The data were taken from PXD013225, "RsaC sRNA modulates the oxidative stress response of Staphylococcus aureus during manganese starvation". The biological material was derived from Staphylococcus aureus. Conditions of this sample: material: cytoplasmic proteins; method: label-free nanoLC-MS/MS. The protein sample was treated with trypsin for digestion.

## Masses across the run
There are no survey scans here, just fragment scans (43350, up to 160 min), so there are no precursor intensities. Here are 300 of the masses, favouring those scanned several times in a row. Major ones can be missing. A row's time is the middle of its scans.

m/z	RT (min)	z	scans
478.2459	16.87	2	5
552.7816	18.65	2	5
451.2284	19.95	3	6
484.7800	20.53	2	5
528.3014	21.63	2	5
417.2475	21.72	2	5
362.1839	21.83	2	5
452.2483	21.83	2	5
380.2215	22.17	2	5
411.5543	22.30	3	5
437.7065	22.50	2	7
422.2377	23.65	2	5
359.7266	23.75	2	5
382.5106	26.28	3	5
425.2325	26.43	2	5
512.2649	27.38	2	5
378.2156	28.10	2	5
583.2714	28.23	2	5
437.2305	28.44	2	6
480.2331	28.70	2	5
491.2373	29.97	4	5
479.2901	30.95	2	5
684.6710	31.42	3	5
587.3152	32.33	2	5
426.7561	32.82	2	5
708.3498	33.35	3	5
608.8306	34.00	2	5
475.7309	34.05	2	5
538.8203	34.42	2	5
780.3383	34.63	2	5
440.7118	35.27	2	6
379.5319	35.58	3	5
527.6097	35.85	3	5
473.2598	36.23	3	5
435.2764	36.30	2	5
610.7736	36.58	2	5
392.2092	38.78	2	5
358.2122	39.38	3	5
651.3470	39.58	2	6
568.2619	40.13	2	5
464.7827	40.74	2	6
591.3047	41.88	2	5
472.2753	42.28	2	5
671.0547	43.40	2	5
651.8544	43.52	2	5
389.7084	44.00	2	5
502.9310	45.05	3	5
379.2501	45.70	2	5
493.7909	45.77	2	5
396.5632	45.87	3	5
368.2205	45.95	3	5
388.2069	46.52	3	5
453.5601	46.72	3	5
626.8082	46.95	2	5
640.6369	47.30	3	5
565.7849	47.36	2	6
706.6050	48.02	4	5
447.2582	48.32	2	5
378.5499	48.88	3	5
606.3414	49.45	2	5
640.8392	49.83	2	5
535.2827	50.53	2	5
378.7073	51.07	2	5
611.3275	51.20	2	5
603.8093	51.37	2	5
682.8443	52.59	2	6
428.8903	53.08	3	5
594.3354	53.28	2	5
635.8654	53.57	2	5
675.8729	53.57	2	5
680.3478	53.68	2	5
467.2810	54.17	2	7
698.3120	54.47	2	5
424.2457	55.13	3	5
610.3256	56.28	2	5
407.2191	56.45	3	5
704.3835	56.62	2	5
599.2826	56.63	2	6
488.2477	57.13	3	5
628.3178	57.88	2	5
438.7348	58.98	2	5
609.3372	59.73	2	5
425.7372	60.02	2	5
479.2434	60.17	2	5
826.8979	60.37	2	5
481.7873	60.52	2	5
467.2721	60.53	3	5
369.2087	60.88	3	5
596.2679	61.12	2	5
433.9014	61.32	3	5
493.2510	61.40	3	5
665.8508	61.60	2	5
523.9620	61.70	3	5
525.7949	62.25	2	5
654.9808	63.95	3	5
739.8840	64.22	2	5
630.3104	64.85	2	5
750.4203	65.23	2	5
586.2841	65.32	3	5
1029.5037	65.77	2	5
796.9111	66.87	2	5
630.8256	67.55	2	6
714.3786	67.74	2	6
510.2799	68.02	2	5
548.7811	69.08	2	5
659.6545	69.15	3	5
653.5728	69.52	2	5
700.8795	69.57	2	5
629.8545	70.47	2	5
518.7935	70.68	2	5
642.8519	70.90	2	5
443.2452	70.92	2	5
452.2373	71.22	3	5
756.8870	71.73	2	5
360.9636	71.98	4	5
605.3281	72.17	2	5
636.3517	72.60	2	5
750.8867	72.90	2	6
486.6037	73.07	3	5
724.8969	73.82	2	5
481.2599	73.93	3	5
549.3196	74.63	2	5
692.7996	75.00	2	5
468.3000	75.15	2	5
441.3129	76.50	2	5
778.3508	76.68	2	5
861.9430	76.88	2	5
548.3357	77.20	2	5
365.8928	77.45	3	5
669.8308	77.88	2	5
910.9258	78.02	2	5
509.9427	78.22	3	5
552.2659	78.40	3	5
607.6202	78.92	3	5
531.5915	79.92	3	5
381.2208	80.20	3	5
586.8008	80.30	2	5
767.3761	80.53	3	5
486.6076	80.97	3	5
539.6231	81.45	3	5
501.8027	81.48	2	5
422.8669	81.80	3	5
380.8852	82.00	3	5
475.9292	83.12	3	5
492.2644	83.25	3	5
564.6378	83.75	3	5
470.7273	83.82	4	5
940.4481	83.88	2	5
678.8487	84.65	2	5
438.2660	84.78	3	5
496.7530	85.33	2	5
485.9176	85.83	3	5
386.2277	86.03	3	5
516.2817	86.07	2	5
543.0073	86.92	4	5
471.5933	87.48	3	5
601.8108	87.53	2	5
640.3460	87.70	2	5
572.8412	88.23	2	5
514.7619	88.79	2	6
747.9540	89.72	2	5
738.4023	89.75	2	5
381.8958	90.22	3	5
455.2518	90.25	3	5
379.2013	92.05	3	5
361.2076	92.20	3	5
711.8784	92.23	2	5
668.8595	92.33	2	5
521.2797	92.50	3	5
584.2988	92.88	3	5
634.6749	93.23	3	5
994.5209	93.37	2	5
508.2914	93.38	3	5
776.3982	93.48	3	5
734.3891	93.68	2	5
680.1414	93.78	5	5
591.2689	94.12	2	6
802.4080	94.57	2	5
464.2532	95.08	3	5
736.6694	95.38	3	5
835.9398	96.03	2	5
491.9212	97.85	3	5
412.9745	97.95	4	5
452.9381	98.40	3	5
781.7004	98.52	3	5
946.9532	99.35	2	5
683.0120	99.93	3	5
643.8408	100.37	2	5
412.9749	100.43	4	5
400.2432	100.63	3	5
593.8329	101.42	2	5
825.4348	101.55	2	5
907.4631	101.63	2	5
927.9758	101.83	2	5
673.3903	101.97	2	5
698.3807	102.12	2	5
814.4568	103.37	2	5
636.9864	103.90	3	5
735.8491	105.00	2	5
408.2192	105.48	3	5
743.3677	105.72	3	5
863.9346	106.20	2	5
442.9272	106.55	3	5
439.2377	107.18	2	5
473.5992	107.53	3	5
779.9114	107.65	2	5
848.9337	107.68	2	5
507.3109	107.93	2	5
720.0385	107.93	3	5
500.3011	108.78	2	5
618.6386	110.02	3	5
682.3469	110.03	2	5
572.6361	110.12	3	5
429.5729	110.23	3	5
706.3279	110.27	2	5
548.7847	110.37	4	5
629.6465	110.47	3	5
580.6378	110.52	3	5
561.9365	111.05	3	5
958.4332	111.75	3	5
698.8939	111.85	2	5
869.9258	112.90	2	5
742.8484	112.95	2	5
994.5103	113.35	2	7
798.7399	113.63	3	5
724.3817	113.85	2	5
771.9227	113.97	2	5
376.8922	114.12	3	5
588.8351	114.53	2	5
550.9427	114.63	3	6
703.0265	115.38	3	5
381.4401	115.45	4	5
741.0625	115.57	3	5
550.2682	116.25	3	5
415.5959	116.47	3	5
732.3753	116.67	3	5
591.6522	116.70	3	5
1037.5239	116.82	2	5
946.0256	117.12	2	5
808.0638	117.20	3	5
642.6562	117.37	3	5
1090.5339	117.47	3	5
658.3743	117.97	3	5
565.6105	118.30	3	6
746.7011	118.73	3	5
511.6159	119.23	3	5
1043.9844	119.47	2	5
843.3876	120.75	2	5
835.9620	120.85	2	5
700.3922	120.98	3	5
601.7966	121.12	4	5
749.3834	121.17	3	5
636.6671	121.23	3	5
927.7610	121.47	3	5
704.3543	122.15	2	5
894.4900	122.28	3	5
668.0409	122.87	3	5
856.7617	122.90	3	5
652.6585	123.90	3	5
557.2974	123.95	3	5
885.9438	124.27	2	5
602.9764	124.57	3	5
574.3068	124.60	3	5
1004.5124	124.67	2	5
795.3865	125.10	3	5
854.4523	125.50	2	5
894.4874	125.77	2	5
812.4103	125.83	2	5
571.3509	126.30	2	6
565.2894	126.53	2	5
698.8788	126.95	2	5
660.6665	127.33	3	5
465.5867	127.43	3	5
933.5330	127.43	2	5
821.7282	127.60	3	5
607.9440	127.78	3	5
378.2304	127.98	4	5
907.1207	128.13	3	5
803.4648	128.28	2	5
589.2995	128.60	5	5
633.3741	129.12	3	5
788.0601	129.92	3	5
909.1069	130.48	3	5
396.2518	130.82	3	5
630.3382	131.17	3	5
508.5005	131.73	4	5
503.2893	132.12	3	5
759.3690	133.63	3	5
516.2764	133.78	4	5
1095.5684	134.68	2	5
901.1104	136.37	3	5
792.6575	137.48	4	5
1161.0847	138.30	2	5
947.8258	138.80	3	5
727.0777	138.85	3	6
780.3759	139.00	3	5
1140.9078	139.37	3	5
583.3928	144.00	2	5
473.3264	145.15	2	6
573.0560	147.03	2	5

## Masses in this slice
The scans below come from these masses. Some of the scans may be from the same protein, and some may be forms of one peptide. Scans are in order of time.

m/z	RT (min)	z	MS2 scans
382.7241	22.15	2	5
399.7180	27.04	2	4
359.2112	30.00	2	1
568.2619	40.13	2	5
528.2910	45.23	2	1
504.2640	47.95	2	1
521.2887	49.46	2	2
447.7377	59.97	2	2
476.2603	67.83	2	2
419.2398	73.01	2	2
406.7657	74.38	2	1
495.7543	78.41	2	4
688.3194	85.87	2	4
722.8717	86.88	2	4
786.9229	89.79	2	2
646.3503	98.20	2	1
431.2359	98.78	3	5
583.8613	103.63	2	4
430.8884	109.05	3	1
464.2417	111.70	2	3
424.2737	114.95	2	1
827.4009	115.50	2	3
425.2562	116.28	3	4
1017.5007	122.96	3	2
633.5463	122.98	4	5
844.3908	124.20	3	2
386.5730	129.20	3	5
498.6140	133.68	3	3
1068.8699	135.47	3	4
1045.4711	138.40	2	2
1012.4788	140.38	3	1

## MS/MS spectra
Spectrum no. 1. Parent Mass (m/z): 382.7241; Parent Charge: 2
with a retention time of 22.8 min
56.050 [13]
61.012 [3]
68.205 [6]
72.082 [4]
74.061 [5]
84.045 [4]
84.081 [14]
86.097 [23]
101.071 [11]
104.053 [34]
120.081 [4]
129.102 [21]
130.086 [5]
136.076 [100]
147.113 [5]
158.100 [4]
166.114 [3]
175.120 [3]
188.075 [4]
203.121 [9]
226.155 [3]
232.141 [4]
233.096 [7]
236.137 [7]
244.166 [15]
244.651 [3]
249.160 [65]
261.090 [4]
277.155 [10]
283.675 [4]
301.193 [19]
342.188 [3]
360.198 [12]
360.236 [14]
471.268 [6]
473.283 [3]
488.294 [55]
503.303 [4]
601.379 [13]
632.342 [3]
Suggested sequence: no peptide assigned

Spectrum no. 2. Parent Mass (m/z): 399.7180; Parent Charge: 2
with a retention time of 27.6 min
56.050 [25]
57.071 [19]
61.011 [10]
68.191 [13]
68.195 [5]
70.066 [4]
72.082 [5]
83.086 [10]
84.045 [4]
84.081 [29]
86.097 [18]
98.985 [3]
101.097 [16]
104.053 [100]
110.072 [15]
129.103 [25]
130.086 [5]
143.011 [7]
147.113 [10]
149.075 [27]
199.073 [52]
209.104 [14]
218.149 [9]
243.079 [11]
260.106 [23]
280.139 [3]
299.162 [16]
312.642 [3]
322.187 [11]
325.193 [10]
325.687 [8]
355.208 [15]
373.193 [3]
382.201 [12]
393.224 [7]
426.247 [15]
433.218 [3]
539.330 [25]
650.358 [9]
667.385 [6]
Suggested sequence: MQIAHAK (prob. 99%)
Peaks accounted for: 84.045 is immonium Q-NH3 | 84.081 is immonium K-NH3 | 86.097 is immonium L/I | 104.053 is immonium M | 110.072 is immonium H | 129.103 is y1-H2O | 130.086 is y1-NH3 | 147.113 is y1 | 209.104 is internal AH | 218.149 is y2 | 243.079 is b2-NH3 | 260.106 is b2 | 280.139 is internal AHA | 322.187 is internal IAH | 325.687 is y6-NH3++ | 355.208 is y3 | 373.193 is b3 | 393.224 is internal IAHA | 426.247 is y4 | 539.330 is y5 | 650.358 is y6-NH3 | 667.385 is y6

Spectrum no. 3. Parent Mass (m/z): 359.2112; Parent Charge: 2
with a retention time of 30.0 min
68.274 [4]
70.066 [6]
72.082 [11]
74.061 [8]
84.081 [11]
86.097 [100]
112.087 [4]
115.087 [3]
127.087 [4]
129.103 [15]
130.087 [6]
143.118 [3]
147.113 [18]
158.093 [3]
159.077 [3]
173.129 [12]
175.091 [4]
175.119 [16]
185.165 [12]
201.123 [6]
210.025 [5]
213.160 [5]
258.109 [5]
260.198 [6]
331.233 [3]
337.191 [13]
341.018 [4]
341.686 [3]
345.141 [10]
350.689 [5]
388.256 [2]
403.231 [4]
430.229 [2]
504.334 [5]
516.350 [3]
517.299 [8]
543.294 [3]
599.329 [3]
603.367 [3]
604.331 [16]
Suggested sequence: LSGEAIK (prob. 95%)
Peaks accounted for: 84.081 is immonium K-NH3 | 86.097 is immonium L/I | 129.103 is y1-H2O | 130.087 is y1-NH3 | 147.113 is y1 | 173.129 is a2 | 201.123 is b2 | 258.109 is internal GEA | 260.198 is y2 | 331.233 is y3 | 345.141 is internal SGEA | 517.299 is y5 | 604.331 is y6

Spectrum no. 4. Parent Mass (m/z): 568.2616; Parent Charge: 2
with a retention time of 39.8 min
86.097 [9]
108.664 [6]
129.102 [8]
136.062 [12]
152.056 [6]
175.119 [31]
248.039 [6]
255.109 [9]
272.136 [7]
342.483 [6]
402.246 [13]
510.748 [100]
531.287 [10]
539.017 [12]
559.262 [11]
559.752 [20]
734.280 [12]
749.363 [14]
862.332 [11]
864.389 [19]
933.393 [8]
Suggested sequence: DRDSMEQVR (prob. 99%)
Peaks accounted for: 175.119 is y1 | 255.109 is b2-NH3 | 272.136 is b2 | 402.246 is y3 | 510.748 is y8++ | 531.287 is y4 | 559.262 is parent-H2O++ | 559.752 is parent-NH3++ | 734.280 is b6 | 749.363 is y6 | 862.332 is b7 | 864.389 is y7

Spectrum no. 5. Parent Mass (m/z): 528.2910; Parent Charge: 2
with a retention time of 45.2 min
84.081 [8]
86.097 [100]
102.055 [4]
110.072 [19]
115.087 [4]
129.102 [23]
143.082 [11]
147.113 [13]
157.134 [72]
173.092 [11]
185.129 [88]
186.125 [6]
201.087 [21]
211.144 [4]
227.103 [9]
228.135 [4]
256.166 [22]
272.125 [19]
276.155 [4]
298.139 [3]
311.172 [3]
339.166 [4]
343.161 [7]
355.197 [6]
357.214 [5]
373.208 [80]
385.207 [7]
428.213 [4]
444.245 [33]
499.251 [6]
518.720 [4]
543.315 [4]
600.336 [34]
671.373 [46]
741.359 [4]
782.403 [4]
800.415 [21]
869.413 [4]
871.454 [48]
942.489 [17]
Suggested sequence: LAAEAGVAPEK (prob. 99%)
Peaks accounted for: 84.081 is immonium K-NH3 | 86.097 is immonium L/I | 102.055 is immonium E | 115.087 is internal AA-CO | 129.102 is y1-H2O | 143.082 is internal AA | 147.113 is y1 | 157.134 is a2 | 173.092 is internal AE-CO | 185.129 is b2 | 201.087 is internal AE | 227.103 is internal PE | 228.135 is internal AGV | 256.166 is b3 | 272.125 is internal AAE | 276.155 is y2 | 298.139 is internal APE | 343.161 is internal AAEA | 355.197 is y3-H2O | 357.214 is a4 | 373.208 is y3 | 385.207 is b4 | 444.245 is y4 | 543.315 is y5 | 600.336 is y6 | 671.373 is y7 | 782.403 is y8-H2O | 800.415 is y8 | 871.454 is y9 | 942.489 is y10

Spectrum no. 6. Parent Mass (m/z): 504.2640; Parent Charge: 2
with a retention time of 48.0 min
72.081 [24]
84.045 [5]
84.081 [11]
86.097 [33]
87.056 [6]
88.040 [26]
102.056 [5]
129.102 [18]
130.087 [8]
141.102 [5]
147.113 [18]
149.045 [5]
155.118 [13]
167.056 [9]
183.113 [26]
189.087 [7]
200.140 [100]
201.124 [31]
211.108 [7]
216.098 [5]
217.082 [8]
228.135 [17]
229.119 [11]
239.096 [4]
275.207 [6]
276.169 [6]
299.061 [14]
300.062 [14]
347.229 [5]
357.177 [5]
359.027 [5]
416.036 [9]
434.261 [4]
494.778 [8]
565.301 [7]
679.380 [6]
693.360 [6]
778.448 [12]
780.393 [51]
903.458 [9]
Suggested sequence: NISQMSTVK (prob. 99%)
Peaks accounted for: 72.081 is immonium V | 84.045 is immonium Q-NH3 | 84.081 is immonium K-NH3 | 86.097 is immonium L/I | 87.056 is a1 | 129.102 is y1-H2O | 130.087 is y1-NH3 | 147.113 is y1 | 183.113 is internal IS-H2O | 189.087 is internal ST | 200.140 is a2 | 201.124 is internal IS | 211.108 is b2-NH3 | 216.098 is internal SQ | 228.135 is b2 | 347.229 is y3 | 434.261 is y4 | 565.301 is y5 | 693.360 is y6 | 780.393 is y7

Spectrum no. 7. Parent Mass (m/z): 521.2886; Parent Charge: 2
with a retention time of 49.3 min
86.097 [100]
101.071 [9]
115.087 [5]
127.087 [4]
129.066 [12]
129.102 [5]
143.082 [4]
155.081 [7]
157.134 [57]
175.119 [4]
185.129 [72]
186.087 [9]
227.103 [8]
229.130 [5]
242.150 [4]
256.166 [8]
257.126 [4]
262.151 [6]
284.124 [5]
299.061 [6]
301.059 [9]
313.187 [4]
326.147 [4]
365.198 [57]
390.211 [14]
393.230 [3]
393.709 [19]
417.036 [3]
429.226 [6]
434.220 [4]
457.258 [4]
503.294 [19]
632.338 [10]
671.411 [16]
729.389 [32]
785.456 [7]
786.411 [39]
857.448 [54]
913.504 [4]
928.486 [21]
Suggested sequence: IAAGPEIQSR (prob. 99%)
Peaks accounted for: 86.097 is immonium L/I | 101.071 is immonium Q | 115.087 is internal AA-CO | 127.087 is internal GP-CO | 129.066 is internal AG | 143.082 is internal AA | 155.081 is internal GP | 157.134 is a2 | 175.119 is y1 | 185.129 is b2 | 227.103 is internal PE | 242.150 is internal IQ | 256.166 is b3 | 262.151 is y2 | 284.124 is internal GPE | 313.187 is b4 | 365.198 is y6++ | 390.211 is y3 | 393.709 is y7++ | 429.226 is y8++ | 503.294 is y4 | 632.338 is y5 | 729.389 is y6 | 786.411 is y7 | 857.448 is y8 | 928.486 is y9

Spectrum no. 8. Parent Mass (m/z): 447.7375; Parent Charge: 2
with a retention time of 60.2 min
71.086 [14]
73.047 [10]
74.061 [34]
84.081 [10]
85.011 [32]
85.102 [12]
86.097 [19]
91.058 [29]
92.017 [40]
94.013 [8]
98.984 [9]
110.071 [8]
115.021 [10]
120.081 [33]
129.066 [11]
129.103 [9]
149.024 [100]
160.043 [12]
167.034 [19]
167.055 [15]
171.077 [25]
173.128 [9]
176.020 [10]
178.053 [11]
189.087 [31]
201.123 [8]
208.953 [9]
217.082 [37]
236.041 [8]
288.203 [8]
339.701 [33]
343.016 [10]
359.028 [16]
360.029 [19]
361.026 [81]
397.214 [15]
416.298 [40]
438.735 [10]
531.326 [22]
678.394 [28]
Suggested sequence: TDFDLRK (prob. 99%)
Peaks accounted for: 74.061 is a1 | 84.081 is immonium K-NH3 | 86.097 is immonium L/I | 120.081 is immonium F | 129.103 is y1-H2O | 189.087 is a2 | 217.082 is b2 | 339.701 is y5++ | 397.214 is y6++ | 416.298 is y3 | 438.735 is parent-H2O++ | 531.326 is y4 | 678.394 is y5

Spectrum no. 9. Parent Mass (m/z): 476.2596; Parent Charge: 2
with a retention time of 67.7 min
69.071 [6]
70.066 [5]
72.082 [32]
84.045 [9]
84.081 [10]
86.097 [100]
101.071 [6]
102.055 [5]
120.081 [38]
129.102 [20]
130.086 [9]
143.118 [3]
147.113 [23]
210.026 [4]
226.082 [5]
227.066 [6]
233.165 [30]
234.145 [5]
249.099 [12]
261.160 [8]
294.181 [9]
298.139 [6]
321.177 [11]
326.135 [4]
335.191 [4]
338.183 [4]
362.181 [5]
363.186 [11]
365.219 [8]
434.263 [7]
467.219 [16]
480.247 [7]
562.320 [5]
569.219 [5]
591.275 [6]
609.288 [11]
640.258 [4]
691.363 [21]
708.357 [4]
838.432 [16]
Suggested sequence: IFEQLSSK (prob. 99%)
Peaks accounted for: 84.045 is immonium E-H2O | 84.081 is immonium K-NH3 | 86.097 is immonium L/I | 101.071 is immonium Q | 102.055 is immonium E | 120.081 is immonium F | 129.102 is y1-H2O | 130.086 is y1-NH3 | 147.113 is y1 | 233.165 is a2 | 234.145 is y2 | 261.160 is b2 | 321.177 is y3 | 434.263 is y4 | 562.320 is y5 | 691.363 is y6 | 838.432 is y7
Looks chimeric with: QDVEDAFK, 2+, precursor 476.22. Ions: 294.181 is y2 | 365.219 is y3 | 480.247 is y4 | 609.288 is y5 | 708.357 is y6

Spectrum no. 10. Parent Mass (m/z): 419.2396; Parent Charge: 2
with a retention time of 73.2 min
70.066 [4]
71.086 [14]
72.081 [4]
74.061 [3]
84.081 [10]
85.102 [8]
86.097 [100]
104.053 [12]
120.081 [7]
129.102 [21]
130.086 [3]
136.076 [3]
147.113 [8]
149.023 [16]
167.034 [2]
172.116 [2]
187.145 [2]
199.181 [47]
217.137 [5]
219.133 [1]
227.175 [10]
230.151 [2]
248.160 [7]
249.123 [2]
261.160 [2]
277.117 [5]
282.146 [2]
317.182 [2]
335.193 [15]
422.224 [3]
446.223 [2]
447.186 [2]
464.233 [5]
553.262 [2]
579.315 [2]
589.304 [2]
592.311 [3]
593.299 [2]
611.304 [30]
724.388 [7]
Suggested sequence: LLFESTK (prob. 99%)
Peaks accounted for: 74.061 is immonium T | 84.081 is immonium K-NH3 | 86.097 is immonium L/I | 120.081 is immonium F | 129.102 is y1-H2O | 130.086 is y1-NH3 | 147.113 is y1 | 199.181 is a2 | 227.175 is b2 | 230.151 is y2-H2O | 248.160 is y2 | 249.123 is internal FE-CO | 261.160 is internal LF | 277.117 is internal FE | 317.182 is y3-H2O | 335.193 is y3 | 446.223 is y4-H2O | 464.233 is y4 | 593.299 is y5-H2O | 611.304 is y5 | 724.388 is y6

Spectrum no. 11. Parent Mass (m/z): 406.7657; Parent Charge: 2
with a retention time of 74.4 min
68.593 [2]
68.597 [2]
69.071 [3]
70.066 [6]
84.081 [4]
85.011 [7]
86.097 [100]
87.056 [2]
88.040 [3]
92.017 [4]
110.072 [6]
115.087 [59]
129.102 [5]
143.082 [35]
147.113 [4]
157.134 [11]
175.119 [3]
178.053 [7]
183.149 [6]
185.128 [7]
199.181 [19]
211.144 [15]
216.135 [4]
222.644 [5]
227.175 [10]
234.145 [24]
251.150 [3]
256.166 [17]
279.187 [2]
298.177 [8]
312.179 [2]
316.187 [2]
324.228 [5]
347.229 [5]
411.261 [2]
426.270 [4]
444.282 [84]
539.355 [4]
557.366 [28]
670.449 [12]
Suggested sequence: AAILPLSK (prob. 99%)
Peaks accounted for: 70.066 is immonium P | 84.081 is immonium K-NH3 | 86.097 is immonium L/I | 115.087 is a2 | 129.102 is y1-H2O | 143.082 is b2 | 147.113 is y1 | 157.134 is internal AI-CO | 183.149 is internal LP-CO | 185.128 is internal AI | 199.181 is internal IL-CO | 211.144 is internal LP | 216.135 is y2-H2O | 222.644 is y4++ | 227.175 is internal IL | 234.145 is y2 | 256.166 is b3 | 279.187 is y5++ | 298.177 is internal PLS | 324.228 is internal ILP | 347.229 is y3 | 411.261 is internal LPLS | 426.270 is y4-H2O | 444.282 is y4 | 539.355 is y5-H2O | 557.366 is y5 | 670.449 is y6

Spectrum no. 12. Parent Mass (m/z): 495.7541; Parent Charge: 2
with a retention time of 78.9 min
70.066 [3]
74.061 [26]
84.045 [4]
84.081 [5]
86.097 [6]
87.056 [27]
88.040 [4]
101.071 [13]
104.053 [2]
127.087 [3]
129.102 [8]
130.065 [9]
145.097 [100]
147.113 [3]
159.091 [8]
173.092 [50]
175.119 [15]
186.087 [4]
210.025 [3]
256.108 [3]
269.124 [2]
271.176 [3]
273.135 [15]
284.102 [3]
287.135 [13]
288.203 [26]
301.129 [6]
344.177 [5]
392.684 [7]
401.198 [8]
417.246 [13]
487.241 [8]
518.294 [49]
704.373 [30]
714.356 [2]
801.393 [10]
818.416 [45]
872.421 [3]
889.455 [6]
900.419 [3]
Suggested sequence: TANWTEIR (prob. 99%)
Peaks accounted for: 74.061 is a1 | 84.045 is immonium E-H2O | 86.097 is immonium L/I | 87.056 is immonium N | 145.097 is a2 | 159.091 is immonium W | 173.092 is b2 | 175.119 is y1 | 186.087 is internal AN | 269.124 is b3-H2O | 271.176 is y2-NH3 | 273.135 is internal NW-CO | 287.135 is b3 | 288.203 is y2 | 301.129 is internal NW | 344.177 is y5-NH3++ | 401.198 is y6-NH3++ | 417.246 is y3 | 487.241 is parent-NH3++ | 518.294 is y4 | 704.373 is y5 | 801.393 is y6-NH3 | 818.416 is y6 | 872.421 is y7-NH3 | 889.455 is y7

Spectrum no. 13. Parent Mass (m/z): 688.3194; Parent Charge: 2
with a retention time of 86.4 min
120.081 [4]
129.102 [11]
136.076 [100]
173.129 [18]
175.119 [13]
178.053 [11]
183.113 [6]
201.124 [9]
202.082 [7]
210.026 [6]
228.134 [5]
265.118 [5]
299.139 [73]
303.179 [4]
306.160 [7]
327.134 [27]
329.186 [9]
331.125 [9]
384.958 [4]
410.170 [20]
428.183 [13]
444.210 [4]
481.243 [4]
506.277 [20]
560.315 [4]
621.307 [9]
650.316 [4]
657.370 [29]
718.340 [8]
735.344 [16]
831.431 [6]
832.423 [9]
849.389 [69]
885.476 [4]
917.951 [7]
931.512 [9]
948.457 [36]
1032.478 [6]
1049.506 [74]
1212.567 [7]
Suggested sequence: YYTVNNDSIMR (prob. 99%)
Peaks accounted for: 136.076 is immonium Y | 173.129 is internal TV-CO | 175.119 is y1 | 183.113 is internal TV-H2O | 201.124 is internal TV | 265.118 is internal YT | 299.139 is a2 | 306.160 is y2 | 327.134 is b2 | 410.170 is b3-H2O | 428.183 is b3 | 506.277 is y4 | 621.307 is y5 | 735.344 is y6 | 849.389 is y7 | 948.457 is y8 | 1032.478 is y9-NH3 | 1049.506 is y9 | 1212.567 is y10

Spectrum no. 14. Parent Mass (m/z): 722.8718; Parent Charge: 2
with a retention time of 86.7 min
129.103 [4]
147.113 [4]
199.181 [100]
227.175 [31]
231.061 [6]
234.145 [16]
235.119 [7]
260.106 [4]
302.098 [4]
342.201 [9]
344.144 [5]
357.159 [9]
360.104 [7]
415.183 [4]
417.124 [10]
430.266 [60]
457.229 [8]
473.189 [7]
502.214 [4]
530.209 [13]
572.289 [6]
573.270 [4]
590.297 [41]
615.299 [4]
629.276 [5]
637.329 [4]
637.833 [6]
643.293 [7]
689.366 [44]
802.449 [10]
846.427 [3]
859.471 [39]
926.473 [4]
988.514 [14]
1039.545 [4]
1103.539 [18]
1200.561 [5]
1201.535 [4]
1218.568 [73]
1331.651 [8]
Suggested sequence: IIDDEGIVC(cam)PVSK (prob. 99%)
Peaks accounted for: 129.103 is y1-H2O | 147.113 is y1 | 199.181 is a2 | 227.175 is b2 | 231.061 is internal DD | 234.145 is y2 | 260.106 is internal VC(cam) | 302.098 is internal DEG | 342.201 is b3 | 344.144 is internal IDD | 357.159 is internal VC(cam)P | 360.104 is internal DDE | 415.183 is internal DEGI | 417.124 is internal DDEG | 430.266 is y4 | 457.229 is b4 | 473.189 is internal IDDE | 572.289 is y5-H2O | 573.270 is y5-NH3 | 590.297 is y5 | 615.299 is a6 | 643.293 is b6 | 689.366 is y6 | 802.449 is y7 | 859.471 is y8 | 988.514 is y9 | 1103.539 is y10 | 1200.561 is y11-H2O | 1201.535 is y11-NH3 | 1218.568 is y11 | 1331.651 is y12

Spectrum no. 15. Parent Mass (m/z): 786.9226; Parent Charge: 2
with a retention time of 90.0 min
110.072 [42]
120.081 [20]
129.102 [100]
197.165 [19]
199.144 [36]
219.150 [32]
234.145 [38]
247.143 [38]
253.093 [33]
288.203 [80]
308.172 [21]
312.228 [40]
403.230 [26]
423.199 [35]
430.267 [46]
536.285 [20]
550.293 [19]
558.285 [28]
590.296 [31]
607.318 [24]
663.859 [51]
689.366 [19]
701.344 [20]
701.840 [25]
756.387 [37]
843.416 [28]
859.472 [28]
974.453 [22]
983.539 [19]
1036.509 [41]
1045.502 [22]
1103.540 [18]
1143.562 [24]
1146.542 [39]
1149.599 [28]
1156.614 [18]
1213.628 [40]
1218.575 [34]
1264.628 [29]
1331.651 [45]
Relative to scan 14, this peptide measures about 128.10 Da heavier. The peaks in common include that scan's y2, y4, y5, y6, y8, y10, y11 and y12.
Suggested sequence: KIIDDEGIVC(cam)PVSK (prob. 99%)
Peaks accounted for: 129.102 is y1-H2O | 234.145 is y2 | 430.267 is y4 | 590.296 is y5 | 689.366 is y6 | 859.472 is y8 | 983.539 is b9 | 1103.540 is y10 | 1143.562 is b10 | 1218.575 is y11 | 1331.651 is y12

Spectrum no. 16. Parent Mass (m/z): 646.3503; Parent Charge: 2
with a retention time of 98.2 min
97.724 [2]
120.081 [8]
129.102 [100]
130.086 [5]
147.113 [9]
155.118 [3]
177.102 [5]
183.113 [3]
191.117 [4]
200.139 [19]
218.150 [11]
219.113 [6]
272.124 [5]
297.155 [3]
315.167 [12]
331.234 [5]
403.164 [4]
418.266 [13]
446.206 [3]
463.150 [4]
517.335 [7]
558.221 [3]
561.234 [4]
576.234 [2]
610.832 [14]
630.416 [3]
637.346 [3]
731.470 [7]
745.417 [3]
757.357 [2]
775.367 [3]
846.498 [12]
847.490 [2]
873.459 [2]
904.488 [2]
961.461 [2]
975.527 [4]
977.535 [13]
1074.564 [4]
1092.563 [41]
Suggested sequence: AKDMDTIVSLAK (prob. 99%)
Peaks accounted for: 129.102 is y1-H2O | 130.086 is y1-NH3 | 147.113 is y1 | 183.113 is b2-NH3 | 200.139 is b2 | 218.150 is y2 | 297.155 is b3-H2O | 315.167 is b3 | 331.234 is y3 | 418.266 is y4 | 446.206 is b4 | 463.150 is internal DMDT | 517.335 is y5 | 561.234 is b5 | 610.832 is y11++ | 630.416 is y6 | 637.346 is parent-H2O++ | 731.470 is y7 | 757.357 is b7-H2O | 775.367 is b7 | 846.498 is y8 | 961.461 is b9 | 977.535 is y9 | 1092.563 is y10

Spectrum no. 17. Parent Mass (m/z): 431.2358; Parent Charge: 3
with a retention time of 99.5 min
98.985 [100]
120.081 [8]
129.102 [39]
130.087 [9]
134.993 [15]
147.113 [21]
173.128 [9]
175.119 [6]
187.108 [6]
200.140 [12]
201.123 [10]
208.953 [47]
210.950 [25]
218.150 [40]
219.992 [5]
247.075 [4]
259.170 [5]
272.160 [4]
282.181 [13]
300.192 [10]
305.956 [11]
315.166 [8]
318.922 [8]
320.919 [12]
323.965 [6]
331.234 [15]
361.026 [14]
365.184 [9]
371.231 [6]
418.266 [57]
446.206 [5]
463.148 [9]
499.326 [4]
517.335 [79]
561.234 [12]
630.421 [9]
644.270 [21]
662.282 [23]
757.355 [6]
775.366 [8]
Same neutral mass as scan 16, in a different charge state. Recurring here: that scan's b5, b7, y1, y2, y3, y4, y5 and y6.
Suggested sequence: AKDMDTIVSLAK (prob. 99%)
Peaks accounted for: 129.102 is y1-H2O | 130.087 is y1-NH3 | 147.113 is y1 | 187.108 is internal VS | 200.140 is b2 | 201.123 is y2-NH3 | 218.150 is y2 | 247.075 is internal DM | 259.170 is y5++ | 272.160 is internal SLA | 282.181 is internal IVS-H2O | 300.192 is internal IVS | 315.166 is b3 | 331.234 is y3 | 371.231 is internal VSLA | 418.266 is y4 | 446.206 is b4 | 463.148 is internal DMDT | 499.326 is y5-H2O | 517.335 is y5 | 561.234 is b5 | 630.421 is y6 | 644.270 is b6-H2O | 662.282 is b6 | 757.355 is b7-H2O | 775.366 is b7

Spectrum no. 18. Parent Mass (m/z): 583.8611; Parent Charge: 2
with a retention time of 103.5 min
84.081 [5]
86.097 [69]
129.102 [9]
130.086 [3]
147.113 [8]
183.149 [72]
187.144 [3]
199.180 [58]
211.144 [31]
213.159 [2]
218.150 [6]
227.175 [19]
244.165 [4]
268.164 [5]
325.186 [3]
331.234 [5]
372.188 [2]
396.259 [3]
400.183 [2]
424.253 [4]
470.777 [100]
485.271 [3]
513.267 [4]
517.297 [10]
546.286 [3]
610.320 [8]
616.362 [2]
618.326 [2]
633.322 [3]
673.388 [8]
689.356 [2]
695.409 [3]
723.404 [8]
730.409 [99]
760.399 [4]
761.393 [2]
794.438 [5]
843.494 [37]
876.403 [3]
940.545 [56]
Suggested sequence: IIPLGGVGEIAK (prob. 99%)
Peaks accounted for: 84.081 is immonium K-NH3 | 86.097 is immonium L/I | 129.102 is y1-H2O | 130.086 is y1-NH3 | 147.113 is y1 | 183.149 is internal IP-CO | 199.180 is a2 | 211.144 is internal IP | 218.150 is y2 | 227.175 is b2 | 268.164 is internal PLG | 325.186 is internal PLGG | 331.234 is y3 | 424.253 is internal PLGGV | 470.777 is y10++ | 517.297 is y5 | 616.362 is y6 | 673.388 is y7 | 730.409 is y8 | 843.494 is y9 | 940.545 is y10

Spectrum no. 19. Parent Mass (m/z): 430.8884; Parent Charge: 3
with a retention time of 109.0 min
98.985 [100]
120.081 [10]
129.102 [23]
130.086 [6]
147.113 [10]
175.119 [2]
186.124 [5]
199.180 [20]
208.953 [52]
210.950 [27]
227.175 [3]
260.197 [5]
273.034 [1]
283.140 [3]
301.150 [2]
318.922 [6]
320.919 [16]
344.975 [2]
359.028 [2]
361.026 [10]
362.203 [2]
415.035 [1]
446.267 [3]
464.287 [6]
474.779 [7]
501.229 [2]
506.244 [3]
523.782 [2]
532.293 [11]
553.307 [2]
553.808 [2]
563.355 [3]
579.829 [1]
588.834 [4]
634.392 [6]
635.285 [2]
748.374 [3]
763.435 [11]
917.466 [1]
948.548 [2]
Suggested sequence: EDKADNRAMIK (prob. 60%)
Peaks accounted for: 129.102 is y1-H2O | 130.086 is y1-NH3 | 147.113 is y1 | 260.197 is y2 | 523.782 is y9++
Looks chimeric with: IIDGKEAVGFLK, 3+, precursor 430.59. Ions: 227.175 is b2 | 464.287 is y4 | 563.355 is y5 | 634.392 is y6 | 763.435 is y7 | 948.548 is y9

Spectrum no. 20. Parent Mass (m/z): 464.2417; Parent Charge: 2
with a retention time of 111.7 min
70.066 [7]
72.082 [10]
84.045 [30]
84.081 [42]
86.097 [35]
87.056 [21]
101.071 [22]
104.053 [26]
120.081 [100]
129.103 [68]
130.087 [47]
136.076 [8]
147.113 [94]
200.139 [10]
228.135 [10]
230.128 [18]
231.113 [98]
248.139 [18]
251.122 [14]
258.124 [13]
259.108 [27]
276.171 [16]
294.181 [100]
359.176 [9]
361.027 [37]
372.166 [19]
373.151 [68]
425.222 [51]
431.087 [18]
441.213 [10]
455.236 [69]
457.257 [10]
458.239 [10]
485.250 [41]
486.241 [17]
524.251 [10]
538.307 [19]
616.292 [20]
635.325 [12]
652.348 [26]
Suggested sequence: QFNLMFK (prob. 99%)
Peaks accounted for: 84.045 is immonium Q-NH3 | 84.081 is immonium K-NH3 | 86.097 is immonium L/I | 87.056 is immonium N | 101.071 is a1 | 104.053 is immonium M | 120.081 is immonium F | 129.103 is y1-H2O | 130.087 is y1-NH3 | 147.113 is y1 | 200.139 is internal NL-CO | 228.135 is internal NL | 248.139 is a2 | 258.124 is b2-H2O | 259.108 is b2-NH3 | 276.171 is y2-H2O | 294.181 is y2 | 359.176 is internal NLM | 372.166 is b3-H2O | 373.151 is b3-NH3 | 425.222 is y3 | 455.236 is parent-H2O++ | 485.250 is b4-H2O | 538.307 is y4 | 616.292 is b5-H2O | 635.325 is y5-NH3 | 652.348 is y5

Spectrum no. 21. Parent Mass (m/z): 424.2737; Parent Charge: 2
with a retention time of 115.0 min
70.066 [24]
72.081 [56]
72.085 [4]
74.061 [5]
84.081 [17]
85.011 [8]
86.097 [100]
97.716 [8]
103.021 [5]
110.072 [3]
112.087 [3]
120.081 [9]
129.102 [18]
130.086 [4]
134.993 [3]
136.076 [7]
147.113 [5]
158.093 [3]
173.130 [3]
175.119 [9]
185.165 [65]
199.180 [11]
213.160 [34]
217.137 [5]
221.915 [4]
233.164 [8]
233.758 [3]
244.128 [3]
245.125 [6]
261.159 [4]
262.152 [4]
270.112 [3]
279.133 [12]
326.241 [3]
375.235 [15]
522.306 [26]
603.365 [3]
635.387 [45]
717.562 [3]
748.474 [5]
Suggested sequence: VLLFLSR (prob. 99%)
Peaks accounted for: 72.081 is immonium V | 86.097 is immonium L/I | 112.087 is immonium R-NH3 | 120.081 is immonium F | 158.093 is y1-NH3 | 175.119 is y1 | 185.165 is a2 | 213.160 is b2 | 233.164 is internal LF-CO | 245.125 is y2-NH3 | 261.159 is internal LF | 262.152 is y2 | 326.241 is b3 | 375.235 is y3 | 522.306 is y4 | 635.387 is y5 | 748.474 is y6

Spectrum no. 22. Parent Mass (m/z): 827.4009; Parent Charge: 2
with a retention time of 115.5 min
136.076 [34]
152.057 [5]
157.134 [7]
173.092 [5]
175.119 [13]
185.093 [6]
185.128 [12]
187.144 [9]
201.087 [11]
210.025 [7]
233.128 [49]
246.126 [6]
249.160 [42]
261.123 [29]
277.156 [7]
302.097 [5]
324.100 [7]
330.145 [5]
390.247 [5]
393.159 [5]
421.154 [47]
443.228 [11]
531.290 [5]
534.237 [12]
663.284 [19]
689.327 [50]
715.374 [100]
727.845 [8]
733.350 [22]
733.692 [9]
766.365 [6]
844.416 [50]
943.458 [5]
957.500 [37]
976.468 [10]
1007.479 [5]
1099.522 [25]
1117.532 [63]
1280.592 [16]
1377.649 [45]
Suggested sequence: YIPYC(cam)IEPSLGADR (prob. 99%)
Peaks accounted for: 136.076 is immonium Y | 175.119 is y1 | 185.093 is internal PS | 233.128 is internal PY-CO | 249.160 is a2 | 261.123 is internal PY | 277.156 is b2 | 324.100 is internal YC(cam) | 421.154 is internal PYC(cam) | 531.290 is y5 | 534.237 is internal IPYC(cam) | 663.284 is internal PYC(cam)IE | 689.327 is y12++ | 715.374 is y7 | 844.416 is y8 | 957.500 is y9 | 1099.522 is y10-H2O | 1117.532 is y10 | 1280.592 is y11 | 1377.649 is y12

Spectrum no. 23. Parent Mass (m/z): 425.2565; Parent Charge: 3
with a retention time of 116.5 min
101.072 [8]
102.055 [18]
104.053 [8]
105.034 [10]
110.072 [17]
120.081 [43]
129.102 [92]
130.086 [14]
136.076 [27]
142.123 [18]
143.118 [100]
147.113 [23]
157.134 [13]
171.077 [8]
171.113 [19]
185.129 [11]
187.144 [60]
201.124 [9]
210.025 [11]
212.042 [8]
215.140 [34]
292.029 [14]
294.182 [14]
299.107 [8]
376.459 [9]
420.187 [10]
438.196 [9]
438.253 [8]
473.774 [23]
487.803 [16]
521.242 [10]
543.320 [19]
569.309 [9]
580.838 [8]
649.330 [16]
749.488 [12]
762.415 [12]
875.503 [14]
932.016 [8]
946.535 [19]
Suggested sequence: LTIALIKENMK (prob. 99%)
Peaks accounted for: 102.055 is immonium E | 104.053 is immonium M | 129.102 is y1-H2O | 130.086 is y1-NH3 | 147.113 is y1 | 187.144 is a2 | 215.140 is b2 | 438.253 is y7++ | 473.774 is y8++ | 521.242 is y4 | 580.838 is y10++ | 649.330 is y5 | 762.415 is y6 | 875.503 is y7 | 946.535 is y8

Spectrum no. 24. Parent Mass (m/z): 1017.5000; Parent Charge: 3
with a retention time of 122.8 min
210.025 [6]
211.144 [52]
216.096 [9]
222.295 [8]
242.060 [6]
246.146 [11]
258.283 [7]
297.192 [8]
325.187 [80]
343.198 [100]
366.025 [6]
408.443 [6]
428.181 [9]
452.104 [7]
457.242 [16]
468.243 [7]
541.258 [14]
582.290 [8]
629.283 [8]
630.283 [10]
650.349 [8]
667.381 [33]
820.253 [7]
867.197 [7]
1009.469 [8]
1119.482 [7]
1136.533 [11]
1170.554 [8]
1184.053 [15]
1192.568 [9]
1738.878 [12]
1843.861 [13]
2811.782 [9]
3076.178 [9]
Suggested sequence: NTSSSGIQTEEKPQIENPSNELPLNPLN (prob. 60%)
Peaks accounted for: 211.144 is internal LP | 216.096 is b2 | 246.146 is y2 | 325.187 is y3-H2O | 343.198 is y3 | 428.181 is internal ENPS | 457.242 is y4 | 468.243 is internal PQIE | 582.290 is internal PQIEN | 650.349 is y6-NH3 | 667.381 is y6 | 1184.053 is b22-NH3++ | 1192.568 is b22++ | 1843.861 is b17

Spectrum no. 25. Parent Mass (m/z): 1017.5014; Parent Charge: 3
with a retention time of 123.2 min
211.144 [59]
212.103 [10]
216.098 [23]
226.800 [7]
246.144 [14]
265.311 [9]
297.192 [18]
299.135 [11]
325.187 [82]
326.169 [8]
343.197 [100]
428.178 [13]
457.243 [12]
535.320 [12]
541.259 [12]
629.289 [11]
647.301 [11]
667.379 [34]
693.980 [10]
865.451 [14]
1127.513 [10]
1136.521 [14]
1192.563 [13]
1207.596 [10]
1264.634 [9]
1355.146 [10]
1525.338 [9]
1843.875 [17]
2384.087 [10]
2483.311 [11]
Suggested sequence: NTSSSGIQTEEKPQIENPSNELPLNPLN (prob. 90%)
Peaks accounted for: 211.144 is internal LP | 212.103 is internal NP | 216.098 is b2 | 246.144 is y2 | 299.135 is internal NPS | 325.187 is y3-H2O | 326.169 is y3-NH3 | 343.197 is y3 | 428.178 is internal ENPS | 457.243 is y4 | 535.320 is internal PLNPL | 541.259 is internal PSNEL | 629.289 is b7-H2O | 647.301 is b7 | 667.379 is y6 | 1127.513 is b21-NH3++ | 1192.563 is b22++ | 1843.875 is b17 | 2384.087 is b22

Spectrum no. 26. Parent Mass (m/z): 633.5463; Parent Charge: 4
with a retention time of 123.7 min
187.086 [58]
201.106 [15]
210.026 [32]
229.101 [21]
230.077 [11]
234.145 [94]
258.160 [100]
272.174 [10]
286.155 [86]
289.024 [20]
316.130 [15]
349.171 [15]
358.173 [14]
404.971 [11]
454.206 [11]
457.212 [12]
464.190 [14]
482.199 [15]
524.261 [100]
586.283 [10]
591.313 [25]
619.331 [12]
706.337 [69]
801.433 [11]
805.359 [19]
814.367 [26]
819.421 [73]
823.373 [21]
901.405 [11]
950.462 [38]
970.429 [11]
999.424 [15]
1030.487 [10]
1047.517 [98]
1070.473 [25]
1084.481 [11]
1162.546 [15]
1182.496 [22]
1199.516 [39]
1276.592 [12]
Suggested sequence: VWEASGHLNNFNDPMIDNKDSK (prob. 90%)
Peaks accounted for: 201.106 is internal PM-CO | 229.101 is internal PM | 230.077 is internal ND | 234.145 is y2 | 258.160 is a2 | 286.155 is b2 | 316.130 is internal WE | 349.171 is y3 | 358.173 is internal DNK | 457.212 is internal DPMI | 524.261 is y9++ | 591.313 is y5 | 706.337 is y6 | 819.421 is y7 | 950.462 is y8 | 1030.487 is y9-NH3 | 1047.517 is y9 | 1162.546 is y10 | 1276.592 is y11

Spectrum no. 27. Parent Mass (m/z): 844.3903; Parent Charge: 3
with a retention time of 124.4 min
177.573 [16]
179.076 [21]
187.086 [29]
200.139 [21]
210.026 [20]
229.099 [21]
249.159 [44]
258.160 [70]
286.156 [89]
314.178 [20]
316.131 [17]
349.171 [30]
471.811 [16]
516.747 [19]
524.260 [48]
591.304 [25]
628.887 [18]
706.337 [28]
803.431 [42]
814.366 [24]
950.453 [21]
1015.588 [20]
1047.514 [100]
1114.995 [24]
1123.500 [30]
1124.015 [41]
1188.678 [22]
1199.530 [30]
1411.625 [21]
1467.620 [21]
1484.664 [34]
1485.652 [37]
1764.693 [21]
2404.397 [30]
The same neutral mass as scan 26, at another charge. The peaks in common include that scan's b2, y3, y5, y6, y8, y9 and y9++.
Suggested sequence: VWEASGHLNNFNDPMIDNKDSK (prob. 90%)
Peaks accounted for: 229.099 is internal PM | 258.160 is a2 | 286.156 is b2 | 316.131 is internal WE | 349.171 is y3 | 524.260 is y9++ | 591.304 is y5 | 706.337 is y6 | 950.453 is y8 | 1047.514 is y9 | 1114.995 is y20-NH3++ | 1123.500 is y20++ | 1467.620 is b13-NH3 | 1484.664 is b13

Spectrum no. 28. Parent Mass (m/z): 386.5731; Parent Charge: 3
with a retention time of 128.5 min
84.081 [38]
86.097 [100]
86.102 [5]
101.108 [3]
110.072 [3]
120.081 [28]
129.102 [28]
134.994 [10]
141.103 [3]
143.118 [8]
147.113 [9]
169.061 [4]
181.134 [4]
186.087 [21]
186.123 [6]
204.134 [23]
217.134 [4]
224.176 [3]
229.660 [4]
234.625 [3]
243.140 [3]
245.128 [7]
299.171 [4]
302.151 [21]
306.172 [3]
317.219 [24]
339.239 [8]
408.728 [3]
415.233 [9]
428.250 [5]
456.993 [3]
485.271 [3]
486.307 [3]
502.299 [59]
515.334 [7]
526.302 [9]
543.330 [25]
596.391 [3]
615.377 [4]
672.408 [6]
Suggested sequence: KLPFGIGQIGK (prob. 99%)
Peaks accounted for: 84.081 is immonium K-NH3 | 86.097 is immonium L/I | 101.108 is a1 | 120.081 is immonium F | 129.102 is y1-H2O | 147.113 is y1 | 186.087 is internal GQ | 186.123 is y2-H2O | 204.134 is y2 | 217.134 is internal PF-CO | 224.176 is b2-H2O | 243.140 is y5-NH3++ | 245.128 is internal PF | 299.171 is internal IGQ | 302.151 is internal PFG | 317.219 is y3 | 339.239 is b3 | 415.233 is internal LPFG | 428.250 is y4-NH3 | 485.271 is y5-NH3 | 486.307 is b4 | 502.299 is y5 | 515.334 is a5 | 526.302 is b5-NH3 | 543.330 is b5 | 615.377 is y6 | 672.408 is y7

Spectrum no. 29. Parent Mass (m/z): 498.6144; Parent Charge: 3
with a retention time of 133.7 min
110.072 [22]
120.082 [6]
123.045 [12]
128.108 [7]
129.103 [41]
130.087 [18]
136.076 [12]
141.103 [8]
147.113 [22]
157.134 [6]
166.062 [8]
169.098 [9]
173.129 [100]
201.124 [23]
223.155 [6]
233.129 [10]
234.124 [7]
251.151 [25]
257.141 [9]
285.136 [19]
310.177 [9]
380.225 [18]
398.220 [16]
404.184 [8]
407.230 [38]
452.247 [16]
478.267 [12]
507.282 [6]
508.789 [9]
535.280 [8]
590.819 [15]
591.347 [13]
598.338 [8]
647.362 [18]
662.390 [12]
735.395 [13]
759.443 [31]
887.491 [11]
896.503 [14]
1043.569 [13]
Suggested sequence: TVLHFHPALAPYK (prob. 99%)
Peaks accounted for: 110.072 is immonium H | 120.082 is immonium F | 129.103 is y1-H2O | 130.087 is y1-NH3 | 136.076 is immonium Y | 141.103 is internal PA-CO | 147.113 is y1 | 169.098 is internal PA | 173.129 is a2 | 201.124 is b2 | 223.155 is internal LH-CO | 251.151 is internal LH | 257.141 is internal HF-CO | 285.136 is internal HF | 310.177 is y2 | 380.225 is y7++ | 398.220 is internal LHF | 407.230 is y3 | 452.247 is b8++ | 478.267 is y4 | 508.789 is b9++ | 535.280 is internal LHFH | 590.819 is y10++ | 591.347 is y5 | 598.338 is b5 | 647.362 is y11++ | 662.390 is y6 | 735.395 is b6 | 759.443 is y7 | 896.503 is y8 | 1043.569 is y9

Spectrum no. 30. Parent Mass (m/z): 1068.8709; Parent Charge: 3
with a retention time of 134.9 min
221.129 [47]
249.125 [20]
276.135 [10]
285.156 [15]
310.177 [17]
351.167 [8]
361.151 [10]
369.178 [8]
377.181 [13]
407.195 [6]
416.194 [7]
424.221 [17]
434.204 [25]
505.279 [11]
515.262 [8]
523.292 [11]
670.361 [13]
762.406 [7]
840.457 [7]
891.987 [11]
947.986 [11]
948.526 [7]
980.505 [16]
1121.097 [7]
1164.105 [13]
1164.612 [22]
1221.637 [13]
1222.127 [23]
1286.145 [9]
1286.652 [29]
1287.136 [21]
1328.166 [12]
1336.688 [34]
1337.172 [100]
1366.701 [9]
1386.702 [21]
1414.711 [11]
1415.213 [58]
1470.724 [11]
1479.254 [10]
Suggested sequence: TFQGVTEDSTNEIFLRPETAQGIFVNYK (prob. 99%)
Peaks accounted for: 221.129 is a2 | 249.125 is b2 | 276.135 is internal FQ | 285.156 is internal QGV | 310.177 is y2 | 377.181 is b3 | 407.195 is y3-NH3 | 416.194 is b4-H2O | 424.221 is y3 | 434.204 is b4 | 505.279 is y4-H2O | 515.262 is b5-H2O | 523.292 is y4 | 670.361 is y5 | 840.457 is y7 | 891.987 is y15++ | 948.526 is y16++ | 1164.105 is y20++ | 1164.612 is y20++ isotope | 1221.637 is y21++ | 1286.145 is y22++ | 1328.166 is y23-NH3++ | 1336.688 is y23++ | 1366.701 is y12 | 1414.711 is y25++

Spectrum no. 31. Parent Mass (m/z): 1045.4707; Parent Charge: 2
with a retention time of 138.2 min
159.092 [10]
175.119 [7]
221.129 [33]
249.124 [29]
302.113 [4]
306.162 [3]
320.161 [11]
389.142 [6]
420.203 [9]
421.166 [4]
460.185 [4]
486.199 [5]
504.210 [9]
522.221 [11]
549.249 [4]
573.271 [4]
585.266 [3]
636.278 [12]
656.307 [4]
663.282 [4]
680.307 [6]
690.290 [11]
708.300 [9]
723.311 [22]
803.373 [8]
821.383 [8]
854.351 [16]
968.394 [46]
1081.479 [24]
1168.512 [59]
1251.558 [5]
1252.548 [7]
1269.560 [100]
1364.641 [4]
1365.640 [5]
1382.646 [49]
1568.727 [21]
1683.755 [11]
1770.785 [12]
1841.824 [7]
Suggested sequence: TFASDWLTSLNMSSENMR (prob. 99%)
Peaks accounted for: 159.092 is immonium W | 175.119 is y1 | 221.129 is a2 | 249.124 is b2 | 302.113 is internal DW | 306.162 is y2 | 320.161 is b3 | 420.203 is y3 | 460.185 is internal ASDW | 504.210 is b5-H2O | 522.221 is b5 | 549.249 is y4 | 636.278 is y5 | 680.307 is a6 | 690.290 is b6-H2O | 708.300 is b6 | 723.311 is y6 | 803.373 is b7-H2O | 821.383 is b7 | 854.351 is y7 | 968.394 is y8 | 1081.479 is y9 | 1168.512 is y10 | 1251.558 is y11-H2O | 1269.560 is y11 | 1364.641 is y12-H2O | 1365.640 is y12-H2O isotope | 1382.646 is y12 | 1568.727 is y13 | 1683.755 is y14 | 1770.785 is y15 | 1841.824 is y16

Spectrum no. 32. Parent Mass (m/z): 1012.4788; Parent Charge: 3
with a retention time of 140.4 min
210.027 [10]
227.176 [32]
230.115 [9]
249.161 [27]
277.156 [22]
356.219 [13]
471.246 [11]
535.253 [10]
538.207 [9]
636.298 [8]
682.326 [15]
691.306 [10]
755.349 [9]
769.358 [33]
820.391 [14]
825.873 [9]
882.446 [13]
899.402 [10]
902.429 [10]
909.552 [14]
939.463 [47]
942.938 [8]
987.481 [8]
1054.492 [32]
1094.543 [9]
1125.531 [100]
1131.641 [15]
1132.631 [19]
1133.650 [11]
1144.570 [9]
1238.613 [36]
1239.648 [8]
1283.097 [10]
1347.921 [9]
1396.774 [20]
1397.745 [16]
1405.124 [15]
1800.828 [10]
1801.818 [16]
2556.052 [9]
Suggested sequence: LIEDYMQDVKGDENFIADGLSFEQMK (prob. 90%)
Peaks accounted for: 227.176 is b2 | 356.219 is b3 | 471.246 is b4 | 535.253 is y4 | 682.326 is y5 | 769.358 is y6 | 825.873 is b14++ | 882.446 is y7 | 899.402 is b15++ | 939.463 is y8 | 1054.492 is y9 | 1125.531 is y10 | 1238.613 is y11 | 1283.097 is y22++ | 1405.124 is y24++ | 1800.828 is y16 | 1801.818 is y16 isotope

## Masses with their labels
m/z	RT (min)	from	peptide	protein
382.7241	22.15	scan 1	no label	-
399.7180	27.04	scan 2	MQIAHAK	rnj2
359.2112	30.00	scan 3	LSGEAIK	glyQS
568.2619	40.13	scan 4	DRDSMEQVR	glyQS
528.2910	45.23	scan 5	LAAEAGVAPEK	rnj2
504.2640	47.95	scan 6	NISQMSTVK	Lipase LipA (A0A168JT00)
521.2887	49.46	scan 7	IAAGPEIQSR	rnj2
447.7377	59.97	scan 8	TDFDLRK	glyQS
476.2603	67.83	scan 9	IFEQLSSK	glyQS
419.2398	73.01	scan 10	LLFESTK	rnj2
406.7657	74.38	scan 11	AAILPLSK	glyQS
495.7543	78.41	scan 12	TANWTEIR	glyQS
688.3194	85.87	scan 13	YYTVNNDSIMR	rnj2
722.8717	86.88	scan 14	IIDDEGIVC(cam)PVSK	glyQS
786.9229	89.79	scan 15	KIIDDEGIVC(cam)PVSK	glyQS
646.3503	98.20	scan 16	AKDMDTIVSLAK	glyQS
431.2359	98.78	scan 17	AKDMDTIVSLAK	glyQS
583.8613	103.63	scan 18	IIPLGGVGEIAK	rnj2
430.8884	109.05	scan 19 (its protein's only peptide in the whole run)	EDKADNRAMIK (uncertain)	Teichoic acid biosynthesis protein (A0A380E0Y3), if the peptide is right (rests on one peptide)
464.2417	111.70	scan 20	QFNLMFK	glyQS
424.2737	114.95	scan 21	VLLFLSR	Lipase LipA (A0A168JT00)
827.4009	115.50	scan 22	YIPYC(cam)IEPSLGADR	glyQS
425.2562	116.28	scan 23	LTIALIKENMK	rnj2
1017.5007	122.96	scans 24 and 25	NTSSSGIQTEEKPQIENPSNELPLNPLN	Lipase LipA (A0A168JT00)
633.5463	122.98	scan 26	VWEASGHLNNFNDPMIDNKDSK	glyQS
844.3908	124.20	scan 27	VWEASGHLNNFNDPMIDNKDSK	glyQS
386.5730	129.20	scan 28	KLPFGIGQIGK	glyQS
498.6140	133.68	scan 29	TVLHFHPALAPYK	glyQS
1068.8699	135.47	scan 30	TFQGVTEDSTNEIFLRPETAQGIFVNYK	glyQS
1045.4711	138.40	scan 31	TFASDWLTSLNMSSENMR	glyQS
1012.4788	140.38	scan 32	LIEDYMQDVKGDENFIADGLSFEQMK	glyQS

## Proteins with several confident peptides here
- Scans 2, 5, 7, 10, 13, 18 and 23: 7 peptides of Ribonuclease J 2 (rnj2, Q99UJ7). These scans cover residues 13-24, 101-111, 121-131, 397-414, 482-491 and 539-545 of its 557 residues.
- Scans 3, 4, 8, 9, 11, 12, 14, 15, 16, 17, 20, 22, 26, 27, 28, 29, 30, 31 and 32: 17 peptides of Glycine--tRNA ligase (glyQS, P67034). These scans cover residues 2-13, 73-94, 102-184, 193-203, 244-261, 298-304, 324-337, 360-380, 382-396 and 439-447 of its 463 residues.
- Scans 6, 21 and 25: 3 peptides of Lipase LipA (lipA_5, A0A168JT00). These scans cover residues 237-245 and 313-347 of its 347 residues. Scan 24 may belong here too.